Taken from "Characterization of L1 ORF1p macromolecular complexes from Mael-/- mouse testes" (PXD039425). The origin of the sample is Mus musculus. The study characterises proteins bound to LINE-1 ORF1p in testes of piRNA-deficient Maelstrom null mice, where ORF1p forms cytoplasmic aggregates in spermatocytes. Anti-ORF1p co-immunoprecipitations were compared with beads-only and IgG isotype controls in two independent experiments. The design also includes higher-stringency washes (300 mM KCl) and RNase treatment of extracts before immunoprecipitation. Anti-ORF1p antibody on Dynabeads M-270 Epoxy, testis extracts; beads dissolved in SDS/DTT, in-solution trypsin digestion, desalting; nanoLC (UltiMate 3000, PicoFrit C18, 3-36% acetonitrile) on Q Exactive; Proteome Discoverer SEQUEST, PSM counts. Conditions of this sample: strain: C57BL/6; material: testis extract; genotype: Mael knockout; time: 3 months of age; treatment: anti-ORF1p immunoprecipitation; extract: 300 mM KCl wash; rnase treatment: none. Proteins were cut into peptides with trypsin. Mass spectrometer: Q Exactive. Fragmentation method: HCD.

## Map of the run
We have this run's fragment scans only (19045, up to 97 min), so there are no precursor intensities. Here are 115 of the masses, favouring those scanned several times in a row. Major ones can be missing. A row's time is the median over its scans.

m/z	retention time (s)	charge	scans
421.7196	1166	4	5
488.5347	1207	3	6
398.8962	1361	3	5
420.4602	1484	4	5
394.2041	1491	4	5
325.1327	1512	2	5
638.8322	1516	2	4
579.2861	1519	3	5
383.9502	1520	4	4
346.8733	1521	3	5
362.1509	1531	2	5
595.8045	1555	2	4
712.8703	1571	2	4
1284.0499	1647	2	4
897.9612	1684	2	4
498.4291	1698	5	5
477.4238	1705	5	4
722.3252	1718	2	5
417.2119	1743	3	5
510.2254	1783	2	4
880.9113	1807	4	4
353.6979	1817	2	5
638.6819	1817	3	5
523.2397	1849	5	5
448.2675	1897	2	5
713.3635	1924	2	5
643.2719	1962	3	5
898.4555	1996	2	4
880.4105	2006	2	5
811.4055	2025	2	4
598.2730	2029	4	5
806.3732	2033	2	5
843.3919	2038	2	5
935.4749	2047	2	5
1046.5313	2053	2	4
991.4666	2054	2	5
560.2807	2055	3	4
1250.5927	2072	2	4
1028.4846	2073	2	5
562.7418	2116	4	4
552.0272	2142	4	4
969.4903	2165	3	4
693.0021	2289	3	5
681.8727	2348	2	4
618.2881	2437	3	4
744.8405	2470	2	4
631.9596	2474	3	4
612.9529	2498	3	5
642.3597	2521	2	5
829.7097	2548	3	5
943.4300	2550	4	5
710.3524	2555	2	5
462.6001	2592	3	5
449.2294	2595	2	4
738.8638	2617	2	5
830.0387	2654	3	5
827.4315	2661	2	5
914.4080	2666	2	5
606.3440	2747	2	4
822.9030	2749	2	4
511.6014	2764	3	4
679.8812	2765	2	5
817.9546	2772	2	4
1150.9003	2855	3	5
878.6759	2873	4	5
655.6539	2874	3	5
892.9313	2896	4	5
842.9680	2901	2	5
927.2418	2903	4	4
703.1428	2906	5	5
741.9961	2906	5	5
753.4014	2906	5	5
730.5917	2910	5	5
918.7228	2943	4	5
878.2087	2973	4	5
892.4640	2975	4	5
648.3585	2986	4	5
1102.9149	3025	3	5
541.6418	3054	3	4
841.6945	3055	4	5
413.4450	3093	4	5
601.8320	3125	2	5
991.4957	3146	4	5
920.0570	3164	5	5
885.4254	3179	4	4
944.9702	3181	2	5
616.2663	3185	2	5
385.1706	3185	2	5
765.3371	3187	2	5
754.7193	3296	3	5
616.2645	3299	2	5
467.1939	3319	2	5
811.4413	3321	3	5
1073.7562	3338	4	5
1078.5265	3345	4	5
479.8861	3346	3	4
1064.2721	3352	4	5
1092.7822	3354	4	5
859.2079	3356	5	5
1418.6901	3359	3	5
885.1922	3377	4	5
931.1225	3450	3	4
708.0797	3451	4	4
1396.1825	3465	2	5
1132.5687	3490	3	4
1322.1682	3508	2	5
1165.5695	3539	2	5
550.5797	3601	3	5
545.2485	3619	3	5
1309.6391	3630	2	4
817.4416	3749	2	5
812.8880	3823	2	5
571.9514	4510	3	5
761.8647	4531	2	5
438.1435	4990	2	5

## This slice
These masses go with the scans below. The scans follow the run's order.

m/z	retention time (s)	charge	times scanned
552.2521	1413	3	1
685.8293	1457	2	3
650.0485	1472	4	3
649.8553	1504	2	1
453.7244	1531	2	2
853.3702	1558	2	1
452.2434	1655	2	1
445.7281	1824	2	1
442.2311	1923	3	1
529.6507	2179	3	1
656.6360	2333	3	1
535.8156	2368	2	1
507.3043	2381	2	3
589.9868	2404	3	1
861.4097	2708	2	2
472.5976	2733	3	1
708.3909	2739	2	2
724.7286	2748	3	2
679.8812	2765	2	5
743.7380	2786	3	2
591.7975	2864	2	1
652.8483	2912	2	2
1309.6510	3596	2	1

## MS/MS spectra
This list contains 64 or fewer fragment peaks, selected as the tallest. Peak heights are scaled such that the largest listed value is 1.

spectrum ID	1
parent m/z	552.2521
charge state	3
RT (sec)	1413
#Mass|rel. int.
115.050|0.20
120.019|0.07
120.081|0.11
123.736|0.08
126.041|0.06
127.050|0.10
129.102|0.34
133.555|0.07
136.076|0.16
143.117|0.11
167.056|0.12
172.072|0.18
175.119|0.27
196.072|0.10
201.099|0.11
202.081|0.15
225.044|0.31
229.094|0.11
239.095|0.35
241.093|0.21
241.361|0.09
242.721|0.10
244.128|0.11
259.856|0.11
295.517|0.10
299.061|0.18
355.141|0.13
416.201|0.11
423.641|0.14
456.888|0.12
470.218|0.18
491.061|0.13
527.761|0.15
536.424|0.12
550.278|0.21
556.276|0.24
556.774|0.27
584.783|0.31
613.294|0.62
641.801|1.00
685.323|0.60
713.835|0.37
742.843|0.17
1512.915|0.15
What each peak is: 641.801 -> y13²⁺ | 613.294 -> y12²⁺ | 685.323 -> y14²⁺ | 713.835 -> y15²⁺ | 584.783 -> y11²⁺ | 175.119 -> y1 | 556.774 -> y10²⁺ M+1 | 556.276 -> y10²⁺ | 550.278 -> y5 | 115.050 -> b2 | 172.072 -> b3 | 136.076 -> immonium Y | 527.761 -> y9²⁺ | 202.081 -> internal-GGS | 355.141 -> b6-H2O | 120.081 -> immonium F | 201.099 -> a4 | 229.094 -> b4
Sequence: GGGGGSGGGGGNYR(+14.02)GGFNR (prob. 85%)

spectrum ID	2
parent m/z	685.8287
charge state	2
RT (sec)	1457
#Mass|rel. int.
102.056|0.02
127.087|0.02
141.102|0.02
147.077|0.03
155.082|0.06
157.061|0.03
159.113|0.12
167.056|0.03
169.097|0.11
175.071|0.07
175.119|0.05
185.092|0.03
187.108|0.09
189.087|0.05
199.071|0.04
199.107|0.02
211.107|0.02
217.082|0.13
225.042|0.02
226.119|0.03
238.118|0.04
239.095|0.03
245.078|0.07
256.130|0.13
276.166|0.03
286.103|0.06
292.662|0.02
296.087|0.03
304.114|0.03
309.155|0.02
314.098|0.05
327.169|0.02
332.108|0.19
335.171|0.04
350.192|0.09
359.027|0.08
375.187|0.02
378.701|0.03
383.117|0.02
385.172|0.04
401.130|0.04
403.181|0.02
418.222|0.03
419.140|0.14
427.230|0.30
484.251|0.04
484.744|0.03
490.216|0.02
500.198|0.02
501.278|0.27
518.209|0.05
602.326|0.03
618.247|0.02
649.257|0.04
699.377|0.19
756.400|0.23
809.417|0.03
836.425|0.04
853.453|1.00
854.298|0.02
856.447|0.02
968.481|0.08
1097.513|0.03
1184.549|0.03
What each peak is: 853.453 -> y8 | 427.230 -> y8²⁺ | 501.278 -> y4 | 756.400 -> y7 | 699.377 -> y6 | 332.108 -> internal-SED | 419.140 -> internal-SSED | 256.130 -> b3-H2O | 217.082 -> internal-SE | 159.113 -> a2 | 169.097 -> b2-H2O | 187.108 -> b2 | 350.192 -> y6²⁺ | 968.481 -> y9 | 175.071 -> internal-SS | 245.078 -> internal-ED | 155.082 -> internal-PG | 286.103 -> internal-SSE-H2O | 518.209 -> b5 | 175.119 -> y1 | 189.087 -> internal-SE-CO | 314.098 -> internal-SED-H2O | 836.425 -> y8-NH3 | 385.172 -> b4-H2O | 199.071 -> internal-SE-H2O | 484.251 -> y4-NH3 | 418.222 -> y8-H2O²⁺ | 484.744 -> y9²⁺ | 304.114 -> internal-SSE | 276.166 -> y2 | 1184.549 -> y11 | 147.077 -> internal-SS-CO | 157.061 -> internal-SS-H2O | 226.119 -> internal-PQ | 602.326 -> y5 | 1097.513 -> y10 | 378.701 -> y7²⁺ | 199.107 -> internal-PT | 327.169 -> internal-TPQ | 375.187 -> a4 | 500.198 -> b5-H2O | 309.155 -> internal-TPQ-H2O | 403.181 -> b4 | 127.087 -> internal-PG-CO | 102.056 -> immonium E | 490.216 -> a5
Sequence: VSSEDPGPTPQTR (prob. 99%)

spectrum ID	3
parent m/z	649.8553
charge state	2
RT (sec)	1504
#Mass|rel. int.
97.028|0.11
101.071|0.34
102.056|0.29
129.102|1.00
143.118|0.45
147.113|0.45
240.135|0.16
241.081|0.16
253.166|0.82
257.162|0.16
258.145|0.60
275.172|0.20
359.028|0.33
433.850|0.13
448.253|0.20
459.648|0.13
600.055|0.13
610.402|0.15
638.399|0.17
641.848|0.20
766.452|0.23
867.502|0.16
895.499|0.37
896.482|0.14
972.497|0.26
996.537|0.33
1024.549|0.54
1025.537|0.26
What each peak is: 129.102 -> y1-H2O | 258.145 -> y2-NH3 | 1024.549 -> b8 | 147.113 -> y1 | 143.118 -> a1 | 895.499 -> b7 | 101.071 -> immonium Q | 102.056 -> immonium E | 972.497 -> y8 | 766.452 -> b6 | 275.172 -> y2 | 448.253 -> b7²⁺ | 638.399 -> b5 | 257.162 -> y2-H2O | 867.502 -> a7 | 610.402 -> a5
Sequence: (+57.02)-LRPTLQEEQK (prob. 65%)

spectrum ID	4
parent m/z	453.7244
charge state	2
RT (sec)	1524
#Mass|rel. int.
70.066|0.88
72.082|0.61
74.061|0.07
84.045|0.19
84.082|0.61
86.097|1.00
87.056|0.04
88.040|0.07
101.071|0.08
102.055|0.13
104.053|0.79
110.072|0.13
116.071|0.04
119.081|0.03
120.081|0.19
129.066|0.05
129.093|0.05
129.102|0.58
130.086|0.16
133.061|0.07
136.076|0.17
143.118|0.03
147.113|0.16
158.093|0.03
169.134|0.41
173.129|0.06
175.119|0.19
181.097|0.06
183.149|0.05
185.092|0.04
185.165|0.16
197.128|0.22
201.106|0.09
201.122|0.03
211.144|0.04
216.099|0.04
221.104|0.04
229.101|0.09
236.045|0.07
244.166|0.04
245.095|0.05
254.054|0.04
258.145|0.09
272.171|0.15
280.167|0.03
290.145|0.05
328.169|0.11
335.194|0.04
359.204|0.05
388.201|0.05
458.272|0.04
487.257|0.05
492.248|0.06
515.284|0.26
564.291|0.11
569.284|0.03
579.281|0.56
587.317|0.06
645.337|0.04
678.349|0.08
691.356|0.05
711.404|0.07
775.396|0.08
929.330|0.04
What each peak is: 70.066 -> immonium P | 104.053 -> immonium M | 72.082 -> immonium V | 84.082 -> immonium K-NH3 | 129.102 -> y1-H2O | 579.281 -> y5 | 515.284 -> y5-CH4SO | 147.113 -> y1 | 130.086 -> y1-NH3 | 328.169 -> b3 | 201.106 -> a2 | 229.101 -> b2 | 258.145 -> y5-CH4SO²⁺ | 678.349 -> y6 | 775.396 -> y7 | 74.061 -> immonium T | 711.404 -> y7-CH4SO | 290.145 -> y5²⁺ | 388.201 -> y7²⁺ | 335.194 -> y3
Sequence: MPVPM(+15.99)TSK (prob. 99%)

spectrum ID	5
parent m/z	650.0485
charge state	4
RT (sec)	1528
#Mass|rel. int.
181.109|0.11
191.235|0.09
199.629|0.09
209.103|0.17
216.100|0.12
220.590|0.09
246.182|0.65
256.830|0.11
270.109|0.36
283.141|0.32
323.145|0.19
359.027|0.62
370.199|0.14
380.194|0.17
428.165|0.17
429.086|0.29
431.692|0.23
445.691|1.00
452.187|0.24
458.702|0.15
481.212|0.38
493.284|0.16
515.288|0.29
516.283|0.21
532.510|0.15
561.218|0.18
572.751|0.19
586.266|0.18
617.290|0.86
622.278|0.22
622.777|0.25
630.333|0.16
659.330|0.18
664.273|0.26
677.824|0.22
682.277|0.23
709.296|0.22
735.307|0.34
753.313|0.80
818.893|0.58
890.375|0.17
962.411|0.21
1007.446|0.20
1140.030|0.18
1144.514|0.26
What each peak is: 445.691 -> b7²⁺ | 753.313 -> b6 | 246.182 -> y2 | 818.893 -> y16²⁺ | 481.212 -> b8²⁺ | 270.109 -> internal-PGD | 735.307 -> b6-H2O | 283.141 -> internal-PGQ | 515.288 -> y5 | 664.273 -> b5-H2O | 1144.514 -> y11 | 622.777 -> b11²⁺ M+1 | 452.187 -> b3 | 682.277 -> b5 | 677.824 -> y13²⁺ | 622.278 -> b11²⁺ | 1007.446 -> y10 | 323.145 -> b2 | 572.751 -> y11²⁺ | 659.330 -> y7 | 890.375 -> b7 | 380.194 -> internal-PGQP | 209.103 -> internal-AH | 630.333 -> internal-PGQPLH | 181.109 -> y3²⁺
Sequence: (+57.02)-HQEETAHAPGQPLHC(+57.02)STGSPGDVK (prob. 50%); else H(+57.02)QEETAHAPGQPLHC(+57.02)STGSPGDVK (prob. 20%)

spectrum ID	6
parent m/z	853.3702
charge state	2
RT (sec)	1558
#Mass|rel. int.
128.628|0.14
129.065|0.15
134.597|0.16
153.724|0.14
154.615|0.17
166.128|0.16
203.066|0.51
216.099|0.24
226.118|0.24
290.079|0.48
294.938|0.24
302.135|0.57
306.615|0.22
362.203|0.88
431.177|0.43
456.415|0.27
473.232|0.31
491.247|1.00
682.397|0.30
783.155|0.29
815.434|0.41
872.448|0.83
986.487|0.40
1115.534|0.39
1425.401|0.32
What each peak is: 491.247 -> y4 | 362.203 -> y3 | 872.448 -> y8 | 302.135 -> b3 | 203.066 -> b2 | 290.079 -> internal-EC(+57.02) | 431.177 -> b4 | 815.434 -> y7 | 986.487 -> y9 | 1115.534 -> y10 | 473.232 -> y4-H2O | 226.118 -> internal-PQ | 216.099 -> internal-SQ
Sequence: SDVEC(+57.02)ENGPQVESQK (prob. 99%)

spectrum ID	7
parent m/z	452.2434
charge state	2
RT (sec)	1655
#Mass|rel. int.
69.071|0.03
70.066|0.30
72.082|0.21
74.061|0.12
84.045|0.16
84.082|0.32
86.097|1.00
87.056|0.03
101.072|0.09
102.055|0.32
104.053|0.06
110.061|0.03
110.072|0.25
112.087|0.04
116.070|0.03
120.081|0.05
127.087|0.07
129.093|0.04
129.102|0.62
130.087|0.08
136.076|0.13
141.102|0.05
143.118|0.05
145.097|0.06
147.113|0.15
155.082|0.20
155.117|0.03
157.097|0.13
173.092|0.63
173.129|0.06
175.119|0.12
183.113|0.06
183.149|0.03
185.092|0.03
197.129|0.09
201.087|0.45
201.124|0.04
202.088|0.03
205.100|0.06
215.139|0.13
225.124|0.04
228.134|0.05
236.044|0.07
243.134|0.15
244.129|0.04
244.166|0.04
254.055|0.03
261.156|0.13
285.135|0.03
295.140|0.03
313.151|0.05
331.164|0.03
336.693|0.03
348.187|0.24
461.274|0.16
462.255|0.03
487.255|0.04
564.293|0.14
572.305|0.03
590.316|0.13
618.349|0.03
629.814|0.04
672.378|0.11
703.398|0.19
What each peak is: 86.097 -> immonium L/I | 173.092 -> a2 | 129.102 -> y1-H2O | 201.087 -> b2 | 84.082 -> immonium K-NH3 | 102.055 -> immonium E | 348.187 -> y3 | 703.398 -> y6 | 84.045 -> immonium E-H2O | 461.274 -> y4 | 147.113 -> y1 | 261.156 -> y2 | 590.316 -> y5 | 130.087 -> y1-NH3 | 244.129 -> y2-NH3 | 87.056 -> immonium N | 572.305 -> y5-H2O | 202.088 -> b2 M+1 | 331.164 -> y3-NH3
Sequence: AELEISNK (prob. 99%)

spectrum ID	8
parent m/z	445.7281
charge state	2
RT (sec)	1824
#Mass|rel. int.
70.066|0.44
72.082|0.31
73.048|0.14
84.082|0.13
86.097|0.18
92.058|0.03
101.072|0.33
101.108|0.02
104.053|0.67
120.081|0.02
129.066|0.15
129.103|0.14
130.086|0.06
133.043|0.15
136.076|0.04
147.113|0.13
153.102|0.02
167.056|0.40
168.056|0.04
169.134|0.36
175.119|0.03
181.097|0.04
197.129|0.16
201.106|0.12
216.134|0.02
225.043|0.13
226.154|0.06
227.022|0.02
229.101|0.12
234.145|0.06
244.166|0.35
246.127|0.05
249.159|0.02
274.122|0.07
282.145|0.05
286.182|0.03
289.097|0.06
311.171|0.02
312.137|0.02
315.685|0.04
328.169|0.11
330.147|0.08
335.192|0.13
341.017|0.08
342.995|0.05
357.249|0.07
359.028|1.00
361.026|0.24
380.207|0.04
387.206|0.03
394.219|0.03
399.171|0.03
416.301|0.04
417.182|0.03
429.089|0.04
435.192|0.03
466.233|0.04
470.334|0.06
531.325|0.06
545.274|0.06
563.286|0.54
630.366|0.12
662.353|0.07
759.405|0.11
Against scan 4, the neutral mass is about 15.99 Da lighter. Recurring here: that scan's b2, b3, y1 and y3. Shifted by that mass, divided by the ion's charge: that scan's y5 to 563.286, y5²⁺ to 282.145, y6 to 662.353, y7 to 759.405, y7²⁺ to 380.207.
What each peak is: 104.053 -> immonium M | 563.286 -> y5 | 70.066 -> immonium P | 72.082 -> immonium V | 129.103 -> y1-H2O | 147.113 -> y1 | 84.082 -> immonium K-NH3 | 335.192 -> y3 | 229.101 -> b2 | 201.106 -> a2 | 328.169 -> b3 | 759.405 -> y7 | 330.147 -> internal-PMT | 662.353 -> y6 | 234.145 -> y2 | 545.274 -> y5-H2O | 130.086 -> y1-NH3 | 282.145 -> y5²⁺ | 380.207 -> y7²⁺ | 466.233 -> y4 | 417.182 -> internal-PMTS | 216.134 -> y2-H2O | 312.137 -> internal-PMT-H2O | 101.108 -> immonium K
Sequence: MPVPMTSK (prob. 99%)

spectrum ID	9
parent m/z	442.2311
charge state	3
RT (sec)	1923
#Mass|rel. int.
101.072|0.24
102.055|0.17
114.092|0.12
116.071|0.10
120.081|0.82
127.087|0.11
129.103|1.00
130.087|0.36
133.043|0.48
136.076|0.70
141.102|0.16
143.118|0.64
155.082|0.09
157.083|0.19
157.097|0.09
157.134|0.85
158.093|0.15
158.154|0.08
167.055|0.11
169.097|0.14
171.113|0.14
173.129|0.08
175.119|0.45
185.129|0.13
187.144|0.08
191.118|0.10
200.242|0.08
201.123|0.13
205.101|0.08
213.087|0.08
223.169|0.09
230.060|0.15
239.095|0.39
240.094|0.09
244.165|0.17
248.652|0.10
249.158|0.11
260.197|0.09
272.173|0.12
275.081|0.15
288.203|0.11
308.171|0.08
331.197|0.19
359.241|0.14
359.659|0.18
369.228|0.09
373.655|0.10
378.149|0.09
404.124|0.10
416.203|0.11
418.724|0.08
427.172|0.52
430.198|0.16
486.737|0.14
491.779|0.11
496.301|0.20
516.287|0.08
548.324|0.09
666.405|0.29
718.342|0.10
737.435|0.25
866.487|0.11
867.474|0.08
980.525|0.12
What each peak is: 157.134 -> a2 | 133.043 -> immonium C(cam) | 175.119 -> y1 | 666.405 -> y6 | 737.435 -> y7 | 496.301 -> y4 | 102.055 -> immonium E | 158.093 -> y1-NH3 | 359.241 -> y3 | 185.129 -> b2 | 980.525 -> y9 | 866.487 -> y8 | 288.203 -> y2 | 404.124 -> internal-C(+57.02)NE | 248.652 -> y4²⁺ | 369.228 -> y7²⁺ | 308.171 -> internal-GLH
Sequence: ALC(+57.02)NEAGLHALR (prob. 99%)

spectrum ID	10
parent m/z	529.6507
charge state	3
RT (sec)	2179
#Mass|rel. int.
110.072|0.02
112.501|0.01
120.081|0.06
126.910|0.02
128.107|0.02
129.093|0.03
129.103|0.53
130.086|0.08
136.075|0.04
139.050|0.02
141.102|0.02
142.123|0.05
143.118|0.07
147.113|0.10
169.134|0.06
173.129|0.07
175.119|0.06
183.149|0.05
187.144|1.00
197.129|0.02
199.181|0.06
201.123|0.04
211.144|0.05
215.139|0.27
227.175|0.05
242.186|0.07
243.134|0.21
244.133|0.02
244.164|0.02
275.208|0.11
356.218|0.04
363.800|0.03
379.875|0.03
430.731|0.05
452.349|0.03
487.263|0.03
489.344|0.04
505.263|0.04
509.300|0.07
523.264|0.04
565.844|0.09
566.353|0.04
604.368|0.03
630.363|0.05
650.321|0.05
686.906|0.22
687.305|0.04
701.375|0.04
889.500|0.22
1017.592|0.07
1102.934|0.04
What each peak is: 187.144 -> a2 | 129.103 -> y1-H2O | 215.139 -> b2 | 889.500 -> y8 | 686.906 -> y12²⁺ | 243.134 -> internal-LE | 275.208 -> y2 | 147.113 -> y1 | 565.844 -> y10²⁺ | 130.086 -> y1-NH3 | 1017.592 -> y9 | 242.186 -> internal-LK | 509.300 -> y9²⁺ | 199.181 -> internal-IL-CO | 227.175 -> internal-IL | 630.363 -> y11²⁺ | 489.344 -> y4 | 356.218 -> internal-ILE | 604.368 -> y5 | 197.129 -> b2-H2O
Sequence: TILELKGEVDTIKK (prob. 99%)

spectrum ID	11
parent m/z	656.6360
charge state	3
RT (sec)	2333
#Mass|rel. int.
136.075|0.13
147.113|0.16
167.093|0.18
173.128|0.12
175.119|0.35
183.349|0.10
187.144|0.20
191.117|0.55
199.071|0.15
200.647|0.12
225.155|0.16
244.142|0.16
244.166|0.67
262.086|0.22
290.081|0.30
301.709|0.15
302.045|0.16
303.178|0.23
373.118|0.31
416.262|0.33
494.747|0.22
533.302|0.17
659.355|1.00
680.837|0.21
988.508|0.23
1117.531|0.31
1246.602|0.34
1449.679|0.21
What each peak is: 191.117 -> a2 | 175.119 -> y1 | 1246.602 -> y9 | 416.262 -> y3 | 1117.531 -> y8 | 303.178 -> y2 | 988.508 -> y7 | 494.747 -> y7²⁺ | 136.075 -> immonium Y
Sequence: AFC(+57.02)ETLEETNYH(+57.02)LQR (prob. 35%)

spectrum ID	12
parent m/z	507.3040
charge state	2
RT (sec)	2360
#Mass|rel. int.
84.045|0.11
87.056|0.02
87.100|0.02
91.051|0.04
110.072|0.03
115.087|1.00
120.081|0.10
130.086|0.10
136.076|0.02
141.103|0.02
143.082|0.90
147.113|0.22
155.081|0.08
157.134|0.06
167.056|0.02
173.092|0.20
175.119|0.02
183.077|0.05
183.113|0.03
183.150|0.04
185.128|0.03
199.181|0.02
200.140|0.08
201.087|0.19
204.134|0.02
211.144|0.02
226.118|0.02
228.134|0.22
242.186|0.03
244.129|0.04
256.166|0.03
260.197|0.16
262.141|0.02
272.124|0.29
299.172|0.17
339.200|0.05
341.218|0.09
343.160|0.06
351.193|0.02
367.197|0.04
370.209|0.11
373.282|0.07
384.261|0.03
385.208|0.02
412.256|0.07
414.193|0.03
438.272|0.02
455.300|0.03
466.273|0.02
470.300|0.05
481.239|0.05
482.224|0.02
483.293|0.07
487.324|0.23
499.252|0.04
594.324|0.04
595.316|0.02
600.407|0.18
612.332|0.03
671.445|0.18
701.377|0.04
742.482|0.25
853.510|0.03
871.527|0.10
What each peak is: 115.087 -> a2 | 143.082 -> b2 | 272.124 -> b3 | 742.482 -> y7 | 487.324 -> y4 | 228.134 -> internal-IN | 147.113 -> y1 | 173.092 -> internal-AE-CO | 201.087 -> internal-AE | 671.445 -> y6 | 600.407 -> y5 | 299.172 -> internal-AIN | 260.197 -> y2 | 84.045 -> immonium E-H2O | 370.209 -> internal-AAIN | 871.527 -> y8 | 130.086 -> y1-NH3 | 341.218 -> internal-INI | 200.140 -> internal-IN-CO | 412.256 -> internal-AINI | 373.282 -> y3 | 157.134 -> internal-AI-CO | 343.160 -> b4 | 183.077 -> internal-AE-H2O | 470.300 -> y4-NH3 | 244.129 -> a3 | 256.166 -> internal-AAI | 185.128 -> internal-AI | 242.186 -> y2-H2O | 853.510 -> y8-H2O | 385.208 -> internal-EAAI | 87.056 -> immonium N
Sequence: AAEAAINILK (prob. 99%)

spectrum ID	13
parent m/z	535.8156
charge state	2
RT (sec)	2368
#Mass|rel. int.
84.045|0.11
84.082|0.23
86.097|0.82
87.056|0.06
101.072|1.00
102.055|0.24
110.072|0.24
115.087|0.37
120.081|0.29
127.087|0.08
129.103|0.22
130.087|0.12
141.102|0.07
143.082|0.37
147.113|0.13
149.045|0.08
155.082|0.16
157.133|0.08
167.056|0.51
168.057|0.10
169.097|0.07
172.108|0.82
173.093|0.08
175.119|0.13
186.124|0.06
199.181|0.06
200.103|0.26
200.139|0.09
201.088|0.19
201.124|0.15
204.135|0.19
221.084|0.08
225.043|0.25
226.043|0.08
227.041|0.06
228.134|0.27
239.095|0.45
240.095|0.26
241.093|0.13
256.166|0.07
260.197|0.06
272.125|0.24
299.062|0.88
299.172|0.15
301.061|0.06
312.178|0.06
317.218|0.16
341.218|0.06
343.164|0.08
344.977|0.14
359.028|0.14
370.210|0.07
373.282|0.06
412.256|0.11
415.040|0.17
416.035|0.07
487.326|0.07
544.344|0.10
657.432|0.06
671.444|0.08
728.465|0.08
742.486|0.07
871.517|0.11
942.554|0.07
What each peak is: no ion series assigned
Sequence: no peptide assigned

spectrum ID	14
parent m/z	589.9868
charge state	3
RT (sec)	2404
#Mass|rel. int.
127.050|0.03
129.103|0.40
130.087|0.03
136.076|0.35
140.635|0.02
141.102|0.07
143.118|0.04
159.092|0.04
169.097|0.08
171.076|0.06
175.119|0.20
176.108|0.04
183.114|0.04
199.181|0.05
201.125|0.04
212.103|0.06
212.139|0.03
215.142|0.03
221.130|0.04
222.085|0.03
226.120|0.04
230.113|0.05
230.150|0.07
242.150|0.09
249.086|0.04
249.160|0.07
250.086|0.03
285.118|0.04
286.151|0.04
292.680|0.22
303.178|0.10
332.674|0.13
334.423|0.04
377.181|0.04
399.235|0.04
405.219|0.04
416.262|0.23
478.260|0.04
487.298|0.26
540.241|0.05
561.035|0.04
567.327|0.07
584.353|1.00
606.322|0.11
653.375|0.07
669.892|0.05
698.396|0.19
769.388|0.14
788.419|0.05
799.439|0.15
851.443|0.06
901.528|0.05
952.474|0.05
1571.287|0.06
What each peak is: 584.353 -> y5 | 136.076 -> immonium Y | 487.298 -> y4 | 416.262 -> y3 | 292.680 -> y5²⁺ | 175.119 -> y1 | 698.396 -> y6 | 799.439 -> y7 | 769.388 -> b6 | 606.322 -> b5 | 303.178 -> y2 | 242.150 -> internal-LQ | 169.097 -> internal-PA | 567.327 -> y5-NH3 | 141.102 -> internal-PA-CO | 230.150 -> b2 | 212.103 -> internal-NP | 788.419 -> b14-H2O²⁺ | 230.113 -> internal-TQ | 952.474 -> b8-NH3 | 377.181 -> internal-FTQ | 201.125 -> internal-LS | 399.235 -> y3-NH3 | 286.151 -> y2-NH3 | 183.114 -> internal-LS-H2O | 212.139 -> b2-H2O
Sequence: TKFTQYLSTNPALQR (prob. 98%)

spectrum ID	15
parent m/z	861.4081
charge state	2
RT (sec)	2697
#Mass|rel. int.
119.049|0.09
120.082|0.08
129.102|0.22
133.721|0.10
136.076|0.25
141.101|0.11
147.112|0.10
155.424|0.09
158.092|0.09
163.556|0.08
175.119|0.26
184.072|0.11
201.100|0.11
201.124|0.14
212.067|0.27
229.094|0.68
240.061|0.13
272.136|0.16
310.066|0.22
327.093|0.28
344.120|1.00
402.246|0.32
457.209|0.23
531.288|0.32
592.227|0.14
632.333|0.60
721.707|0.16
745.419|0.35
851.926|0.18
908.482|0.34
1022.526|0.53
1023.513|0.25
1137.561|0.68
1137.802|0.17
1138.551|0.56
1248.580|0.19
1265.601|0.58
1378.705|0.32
What each peak is: 344.120 -> b3 | 1137.561 -> y9 | 229.094 -> b2 | 632.333 -> y5 | 1265.601 -> y10 | 1022.526 -> y8 | 745.419 -> y6 | 908.482 -> y7 | 531.288 -> y4 | 402.246 -> y3 | 1378.705 -> y11 | 327.093 -> b3-NH3 | 212.067 -> b2-NH3 | 175.119 -> y1 | 136.076 -> immonium Y | 457.209 -> b4 | 1248.580 -> y10-NH3 | 272.136 -> y2-NH3 | 201.100 -> a2 | 158.092 -> y1-NH3
Sequence: NNDLQDNYLTELNR (prob. 99%)

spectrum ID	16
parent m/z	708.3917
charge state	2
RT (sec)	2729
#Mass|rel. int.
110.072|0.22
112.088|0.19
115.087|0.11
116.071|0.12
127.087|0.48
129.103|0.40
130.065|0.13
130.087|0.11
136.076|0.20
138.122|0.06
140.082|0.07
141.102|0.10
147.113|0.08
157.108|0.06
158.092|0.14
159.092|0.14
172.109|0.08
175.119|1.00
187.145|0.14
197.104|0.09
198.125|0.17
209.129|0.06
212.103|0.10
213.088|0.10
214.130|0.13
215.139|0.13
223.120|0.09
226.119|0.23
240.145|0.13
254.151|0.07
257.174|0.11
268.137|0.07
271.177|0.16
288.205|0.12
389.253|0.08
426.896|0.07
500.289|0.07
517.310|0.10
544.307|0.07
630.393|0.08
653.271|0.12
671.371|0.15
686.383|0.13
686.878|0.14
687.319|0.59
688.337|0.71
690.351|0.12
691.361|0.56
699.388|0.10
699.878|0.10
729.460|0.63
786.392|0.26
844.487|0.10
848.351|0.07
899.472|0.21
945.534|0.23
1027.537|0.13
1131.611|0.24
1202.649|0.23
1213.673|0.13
What each peak is: 175.119 -> y1 | 729.460 -> y6 | 687.319 -> b5 | 786.392 -> b6 | 1131.611 -> y9 | 1202.649 -> y10 | 945.534 -> y8 | 899.472 -> b7 | 112.088 -> immonium R-NH3 | 271.177 -> y2-NH3 | 159.092 -> immonium W | 158.092 -> y1-NH3 | 187.145 -> internal-TL-CO | 1027.537 -> b8 | 215.139 -> internal-TL | 214.130 -> b1 | 288.205 -> y2 | 257.174 -> a2 | 517.310 -> y4 | 844.487 -> y7 | 699.388 -> precursor-H2O²⁺ | 699.878 -> precursor-NH3²⁺ | 630.393 -> y5 | 389.253 -> y3 | 500.289 -> y4-NH3 | 268.137 -> b2-NH3 | 157.108 -> y1-H2O
Sequence: (+57.02)-RAWTDVIQTLR (prob. 90%)

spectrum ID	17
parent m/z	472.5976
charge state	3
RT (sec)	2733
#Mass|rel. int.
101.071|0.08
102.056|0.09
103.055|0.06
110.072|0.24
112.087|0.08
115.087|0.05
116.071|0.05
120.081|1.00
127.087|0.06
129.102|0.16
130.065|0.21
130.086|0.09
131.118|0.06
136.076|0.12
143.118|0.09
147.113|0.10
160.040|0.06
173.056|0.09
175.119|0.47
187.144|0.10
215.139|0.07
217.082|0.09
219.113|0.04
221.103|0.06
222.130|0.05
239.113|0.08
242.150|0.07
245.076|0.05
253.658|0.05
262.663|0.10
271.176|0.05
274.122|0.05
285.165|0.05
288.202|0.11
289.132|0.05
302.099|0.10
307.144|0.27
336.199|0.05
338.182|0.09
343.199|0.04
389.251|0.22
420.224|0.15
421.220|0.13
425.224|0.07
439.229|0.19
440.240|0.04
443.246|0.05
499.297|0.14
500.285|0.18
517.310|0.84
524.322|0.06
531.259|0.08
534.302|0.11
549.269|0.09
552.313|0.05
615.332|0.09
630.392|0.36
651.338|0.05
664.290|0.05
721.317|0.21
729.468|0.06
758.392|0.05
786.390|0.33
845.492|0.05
Same neutral mass as scan 16, at another charge and at about the same time. The peaks in common include that scan's b6, y1, y2, y3, y4, y5 and y6.
What each peak is: 517.310 -> y4 | 175.119 -> y1 | 630.392 -> y5 | 786.390 -> b6 | 389.251 -> y3 | 500.285 -> y4-NH3 | 499.297 -> y4-H2O | 288.202 -> y2 | 112.087 -> immonium R-NH3 | 101.071 -> immonium Q | 729.468 -> y6 | 285.165 -> b2 | 443.246 -> a3 | 758.392 -> a6 | 271.176 -> y2-NH3 | 343.199 -> internal-IQT
Sequence: (+57.02)-RAWTDVIQTLR (prob. 70%)

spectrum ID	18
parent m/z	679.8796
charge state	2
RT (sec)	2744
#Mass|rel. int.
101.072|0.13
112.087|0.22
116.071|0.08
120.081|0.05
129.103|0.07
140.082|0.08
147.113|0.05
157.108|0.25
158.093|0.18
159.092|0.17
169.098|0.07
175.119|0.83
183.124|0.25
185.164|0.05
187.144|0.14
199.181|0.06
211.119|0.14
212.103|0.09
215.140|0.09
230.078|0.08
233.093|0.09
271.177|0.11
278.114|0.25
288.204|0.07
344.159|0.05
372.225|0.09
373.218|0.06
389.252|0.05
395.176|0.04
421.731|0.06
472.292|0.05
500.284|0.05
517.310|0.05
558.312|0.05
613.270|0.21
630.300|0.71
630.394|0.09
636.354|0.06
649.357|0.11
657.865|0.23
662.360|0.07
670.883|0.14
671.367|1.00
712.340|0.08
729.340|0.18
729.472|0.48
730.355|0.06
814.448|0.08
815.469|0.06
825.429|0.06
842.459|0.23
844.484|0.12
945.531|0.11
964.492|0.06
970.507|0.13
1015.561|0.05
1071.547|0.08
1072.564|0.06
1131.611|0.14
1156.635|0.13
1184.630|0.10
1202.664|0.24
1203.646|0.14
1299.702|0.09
Relative to scan 16, the neutral mass is about 57.02 Da lighter. Recurring here: that scan's y3, y4, y5, y6, y7, y8, y9 and y10. Moved by the same mass: that scan's b5 to 630.300, b7 to 842.459, b8 to 970.507.
What each peak is: 671.367 -> precursor-NH3²⁺ | 175.119 -> y1 | 630.300 -> b5 | 729.472 -> y6 | 157.108 -> y1-H2O | 1202.664 -> y10 | 842.459 -> b7 | 112.087 -> immonium R-NH3 | 613.270 -> b5-NH3 | 158.093 -> y1-NH3 | 159.092 -> immonium W | 670.883 -> precursor-H2O²⁺ | 211.119 -> b2-NH3 | 187.144 -> internal-TL-CO | 1131.611 -> y9 | 101.072 -> immonium Q | 970.507 -> b8 | 844.484 -> y7 | 945.531 -> y8 | 271.177 -> y2-NH3 | 1184.630 -> b10 | 215.140 -> internal-TL | 372.225 -> y3-NH3 | 630.394 -> y5 | 1071.547 -> b9 | 712.340 -> b6-NH3 | 288.204 -> y2 | 421.731 -> b7²⁺ | 825.429 -> b7-NH3 | 517.310 -> y4 | 500.284 -> y4-NH3 | 389.252 -> y3
Sequence: RAWTDVIQTLR (prob. 99%)

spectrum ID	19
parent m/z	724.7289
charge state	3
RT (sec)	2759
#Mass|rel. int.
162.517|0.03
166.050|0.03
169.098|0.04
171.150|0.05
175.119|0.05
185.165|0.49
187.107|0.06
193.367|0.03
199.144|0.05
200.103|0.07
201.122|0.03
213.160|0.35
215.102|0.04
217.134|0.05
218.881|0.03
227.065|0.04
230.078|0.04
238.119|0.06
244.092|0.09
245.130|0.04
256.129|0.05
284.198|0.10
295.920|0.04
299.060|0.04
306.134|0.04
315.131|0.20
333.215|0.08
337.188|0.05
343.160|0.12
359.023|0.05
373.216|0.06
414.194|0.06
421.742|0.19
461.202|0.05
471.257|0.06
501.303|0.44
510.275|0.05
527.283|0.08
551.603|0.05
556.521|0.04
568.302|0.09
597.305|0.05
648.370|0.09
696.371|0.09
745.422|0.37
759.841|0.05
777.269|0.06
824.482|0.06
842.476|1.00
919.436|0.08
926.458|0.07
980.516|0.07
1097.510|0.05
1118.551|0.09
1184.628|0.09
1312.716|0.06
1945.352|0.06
What each peak is: 842.476 -> y8 | 185.165 -> a2 | 501.303 -> y5 | 745.422 -> y7 | 213.160 -> b2 | 315.131 -> internal-AQD | 421.742 -> y8²⁺ | 343.160 -> internal-QDV | 284.198 -> b3 | 244.092 -> internal-QD | 648.370 -> y6 | 1184.628 -> y11 | 333.215 -> y3 | 527.283 -> b5 | 200.103 -> internal-AQ | 980.516 -> y18²⁺ | 187.107 -> internal-SV | 373.216 -> y7²⁺ | 471.257 -> internal-KDNL | 1312.716 -> y12 | 238.119 -> internal-PAS-H2O | 217.134 -> internal-PF-CO | 256.129 -> internal-PAS | 597.305 -> internal-PPFPAS | 215.102 -> internal-DV | 169.098 -> internal-PA | 230.078 -> internal-DN | 245.130 -> internal-PF
Sequence: VLAQDVYAKDNLPPFPASVK (prob. 99%)

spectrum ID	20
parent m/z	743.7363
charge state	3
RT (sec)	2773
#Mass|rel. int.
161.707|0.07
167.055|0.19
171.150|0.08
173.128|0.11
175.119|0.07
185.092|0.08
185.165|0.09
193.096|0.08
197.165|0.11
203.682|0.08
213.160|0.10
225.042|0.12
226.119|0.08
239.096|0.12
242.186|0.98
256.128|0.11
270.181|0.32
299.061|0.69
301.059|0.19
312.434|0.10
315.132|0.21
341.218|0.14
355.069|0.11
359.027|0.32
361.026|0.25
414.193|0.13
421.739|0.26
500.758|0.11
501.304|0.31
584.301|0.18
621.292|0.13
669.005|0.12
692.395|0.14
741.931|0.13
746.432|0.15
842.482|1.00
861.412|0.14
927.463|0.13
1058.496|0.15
What each peak is: 842.482 -> y8 | 242.186 -> a2 | 270.181 -> b2 | 501.304 -> y5 | 421.739 -> y8²⁺ | 315.132 -> internal-AQD | 584.301 -> b5 | 692.395 -> y13²⁺ | 341.218 -> b3 | 256.128 -> internal-PAS
Sequence: (+57.02)-VLAQDVYAKDNLPPFPASVK (prob. 40%)

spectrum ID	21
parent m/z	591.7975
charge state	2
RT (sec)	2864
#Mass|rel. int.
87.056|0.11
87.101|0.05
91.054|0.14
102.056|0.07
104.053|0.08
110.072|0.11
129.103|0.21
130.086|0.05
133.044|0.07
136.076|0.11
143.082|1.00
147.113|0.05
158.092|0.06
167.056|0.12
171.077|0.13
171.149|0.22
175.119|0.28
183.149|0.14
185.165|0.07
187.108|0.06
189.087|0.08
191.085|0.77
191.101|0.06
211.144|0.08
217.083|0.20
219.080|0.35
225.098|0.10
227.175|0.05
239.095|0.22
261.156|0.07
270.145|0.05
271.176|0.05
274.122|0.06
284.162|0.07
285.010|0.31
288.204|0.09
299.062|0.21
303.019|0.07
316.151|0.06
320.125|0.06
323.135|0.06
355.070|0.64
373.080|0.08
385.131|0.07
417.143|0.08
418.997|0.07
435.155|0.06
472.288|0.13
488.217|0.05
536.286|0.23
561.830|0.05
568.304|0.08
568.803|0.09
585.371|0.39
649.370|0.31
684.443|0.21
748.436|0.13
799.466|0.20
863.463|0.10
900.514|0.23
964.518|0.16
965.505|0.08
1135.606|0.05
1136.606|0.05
What each peak is: 191.085 -> a2 | 585.371 -> y5-CH4SO | 219.080 -> b2 | 649.370 -> y5 | 175.119 -> y1 | 900.514 -> y8-CH4SO | 536.286 -> y4 | 684.443 -> y6-CH4SO | 799.466 -> y7-CH4SO | 964.518 -> y8 | 472.288 -> y4-CH4SO | 748.436 -> y6 | 863.463 -> y7 | 288.204 -> y2 | 104.053 -> immonium M | 417.143 -> b4-H2O | 316.151 -> internal-TDV | 158.092 -> y1-NH3 | 320.125 -> b3 | 435.155 -> b4 | 271.176 -> y2-NH3
Sequence: SMTDVLTM(+15.99)LR (prob. 99%)

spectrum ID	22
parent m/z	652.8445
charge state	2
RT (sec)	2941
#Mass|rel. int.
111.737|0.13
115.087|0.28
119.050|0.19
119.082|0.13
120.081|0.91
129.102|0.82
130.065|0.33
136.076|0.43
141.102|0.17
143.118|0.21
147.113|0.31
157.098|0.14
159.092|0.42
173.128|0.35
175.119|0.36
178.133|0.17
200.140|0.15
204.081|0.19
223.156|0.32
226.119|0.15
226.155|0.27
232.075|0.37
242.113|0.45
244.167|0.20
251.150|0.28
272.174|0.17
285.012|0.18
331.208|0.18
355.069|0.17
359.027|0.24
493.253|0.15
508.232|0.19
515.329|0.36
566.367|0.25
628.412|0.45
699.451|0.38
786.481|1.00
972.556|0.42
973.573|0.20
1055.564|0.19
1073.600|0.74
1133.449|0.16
What each peak is: 786.481 -> y8 | 1073.600 -> y10 | 628.412 -> y6 | 972.556 -> y9 | 159.092 -> immonium W | 699.451 -> y7 | 232.075 -> b2 | 515.329 -> y5 | 175.119 -> y1 | 204.081 -> a2 | 331.208 -> y3
Sequence: AC(+57.02)TWSALALGVR (prob. 99%)

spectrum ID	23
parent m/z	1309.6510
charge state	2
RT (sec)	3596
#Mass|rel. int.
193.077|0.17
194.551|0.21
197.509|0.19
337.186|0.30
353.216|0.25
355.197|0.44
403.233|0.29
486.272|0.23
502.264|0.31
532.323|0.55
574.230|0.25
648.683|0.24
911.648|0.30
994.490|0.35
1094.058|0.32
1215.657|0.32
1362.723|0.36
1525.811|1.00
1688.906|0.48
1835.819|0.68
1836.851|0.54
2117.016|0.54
What each peak is: 532.323 -> y4 | 1215.657 -> y10 | 574.230 -> b5
Sequence: LEDDTILEYPVDVQNN(+0.98)QVPFLR (prob. 20%); else LEDDTILEYPVDVQNNQVPFLR via the M+1 peak (prob. 15%); else LEDDTILEYPVDVQN(+0.98)NQVPFLR (prob. 15%)

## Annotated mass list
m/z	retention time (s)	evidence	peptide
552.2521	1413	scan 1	GGGGGSGGGGGNYR(+14.02)GGFNR
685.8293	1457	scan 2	VSSEDPGPTPQTR
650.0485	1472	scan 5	(+57.02)-HQEETAHAPGQPLHC(+57.02)STGSPGDVK (uncertain)
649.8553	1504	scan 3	(+57.02)-LRPTLQEEQK (uncertain)
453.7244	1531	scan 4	MPVPM(+15.99)TSK
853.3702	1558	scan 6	SDVEC(+57.02)ENGPQVESQK
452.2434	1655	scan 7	AELEISNK
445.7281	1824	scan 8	MPVPMTSK
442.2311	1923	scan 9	ALC(+57.02)NEAGLHALR
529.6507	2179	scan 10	TILELKGEVDTIKK
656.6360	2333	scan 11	AFC(+57.02)ETLEETNYH(+57.02)LQR (only a guess)
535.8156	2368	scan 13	no label
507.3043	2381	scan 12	AAEAAINILK
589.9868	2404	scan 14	TKFTQYLSTNPALQR
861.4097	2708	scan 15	NNDLQDNYLTELNR
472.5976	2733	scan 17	(+57.02)-RAWTDVIQTLR (uncertain)
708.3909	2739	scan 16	(+57.02)-RAWTDVIQTLR
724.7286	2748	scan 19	VLAQDVYAKDNLPPFPASVK
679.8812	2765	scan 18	RAWTDVIQTLR
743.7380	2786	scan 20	(+57.02)-VLAQDVYAKDNLPPFPASVK (only a guess)
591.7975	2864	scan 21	SMTDVLTM(+15.99)LR
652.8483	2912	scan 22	AC(+57.02)TWSALALGVR
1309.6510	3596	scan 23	LEDDTILEYPVDVQNN(+0.98)QVPFLR (only a guess)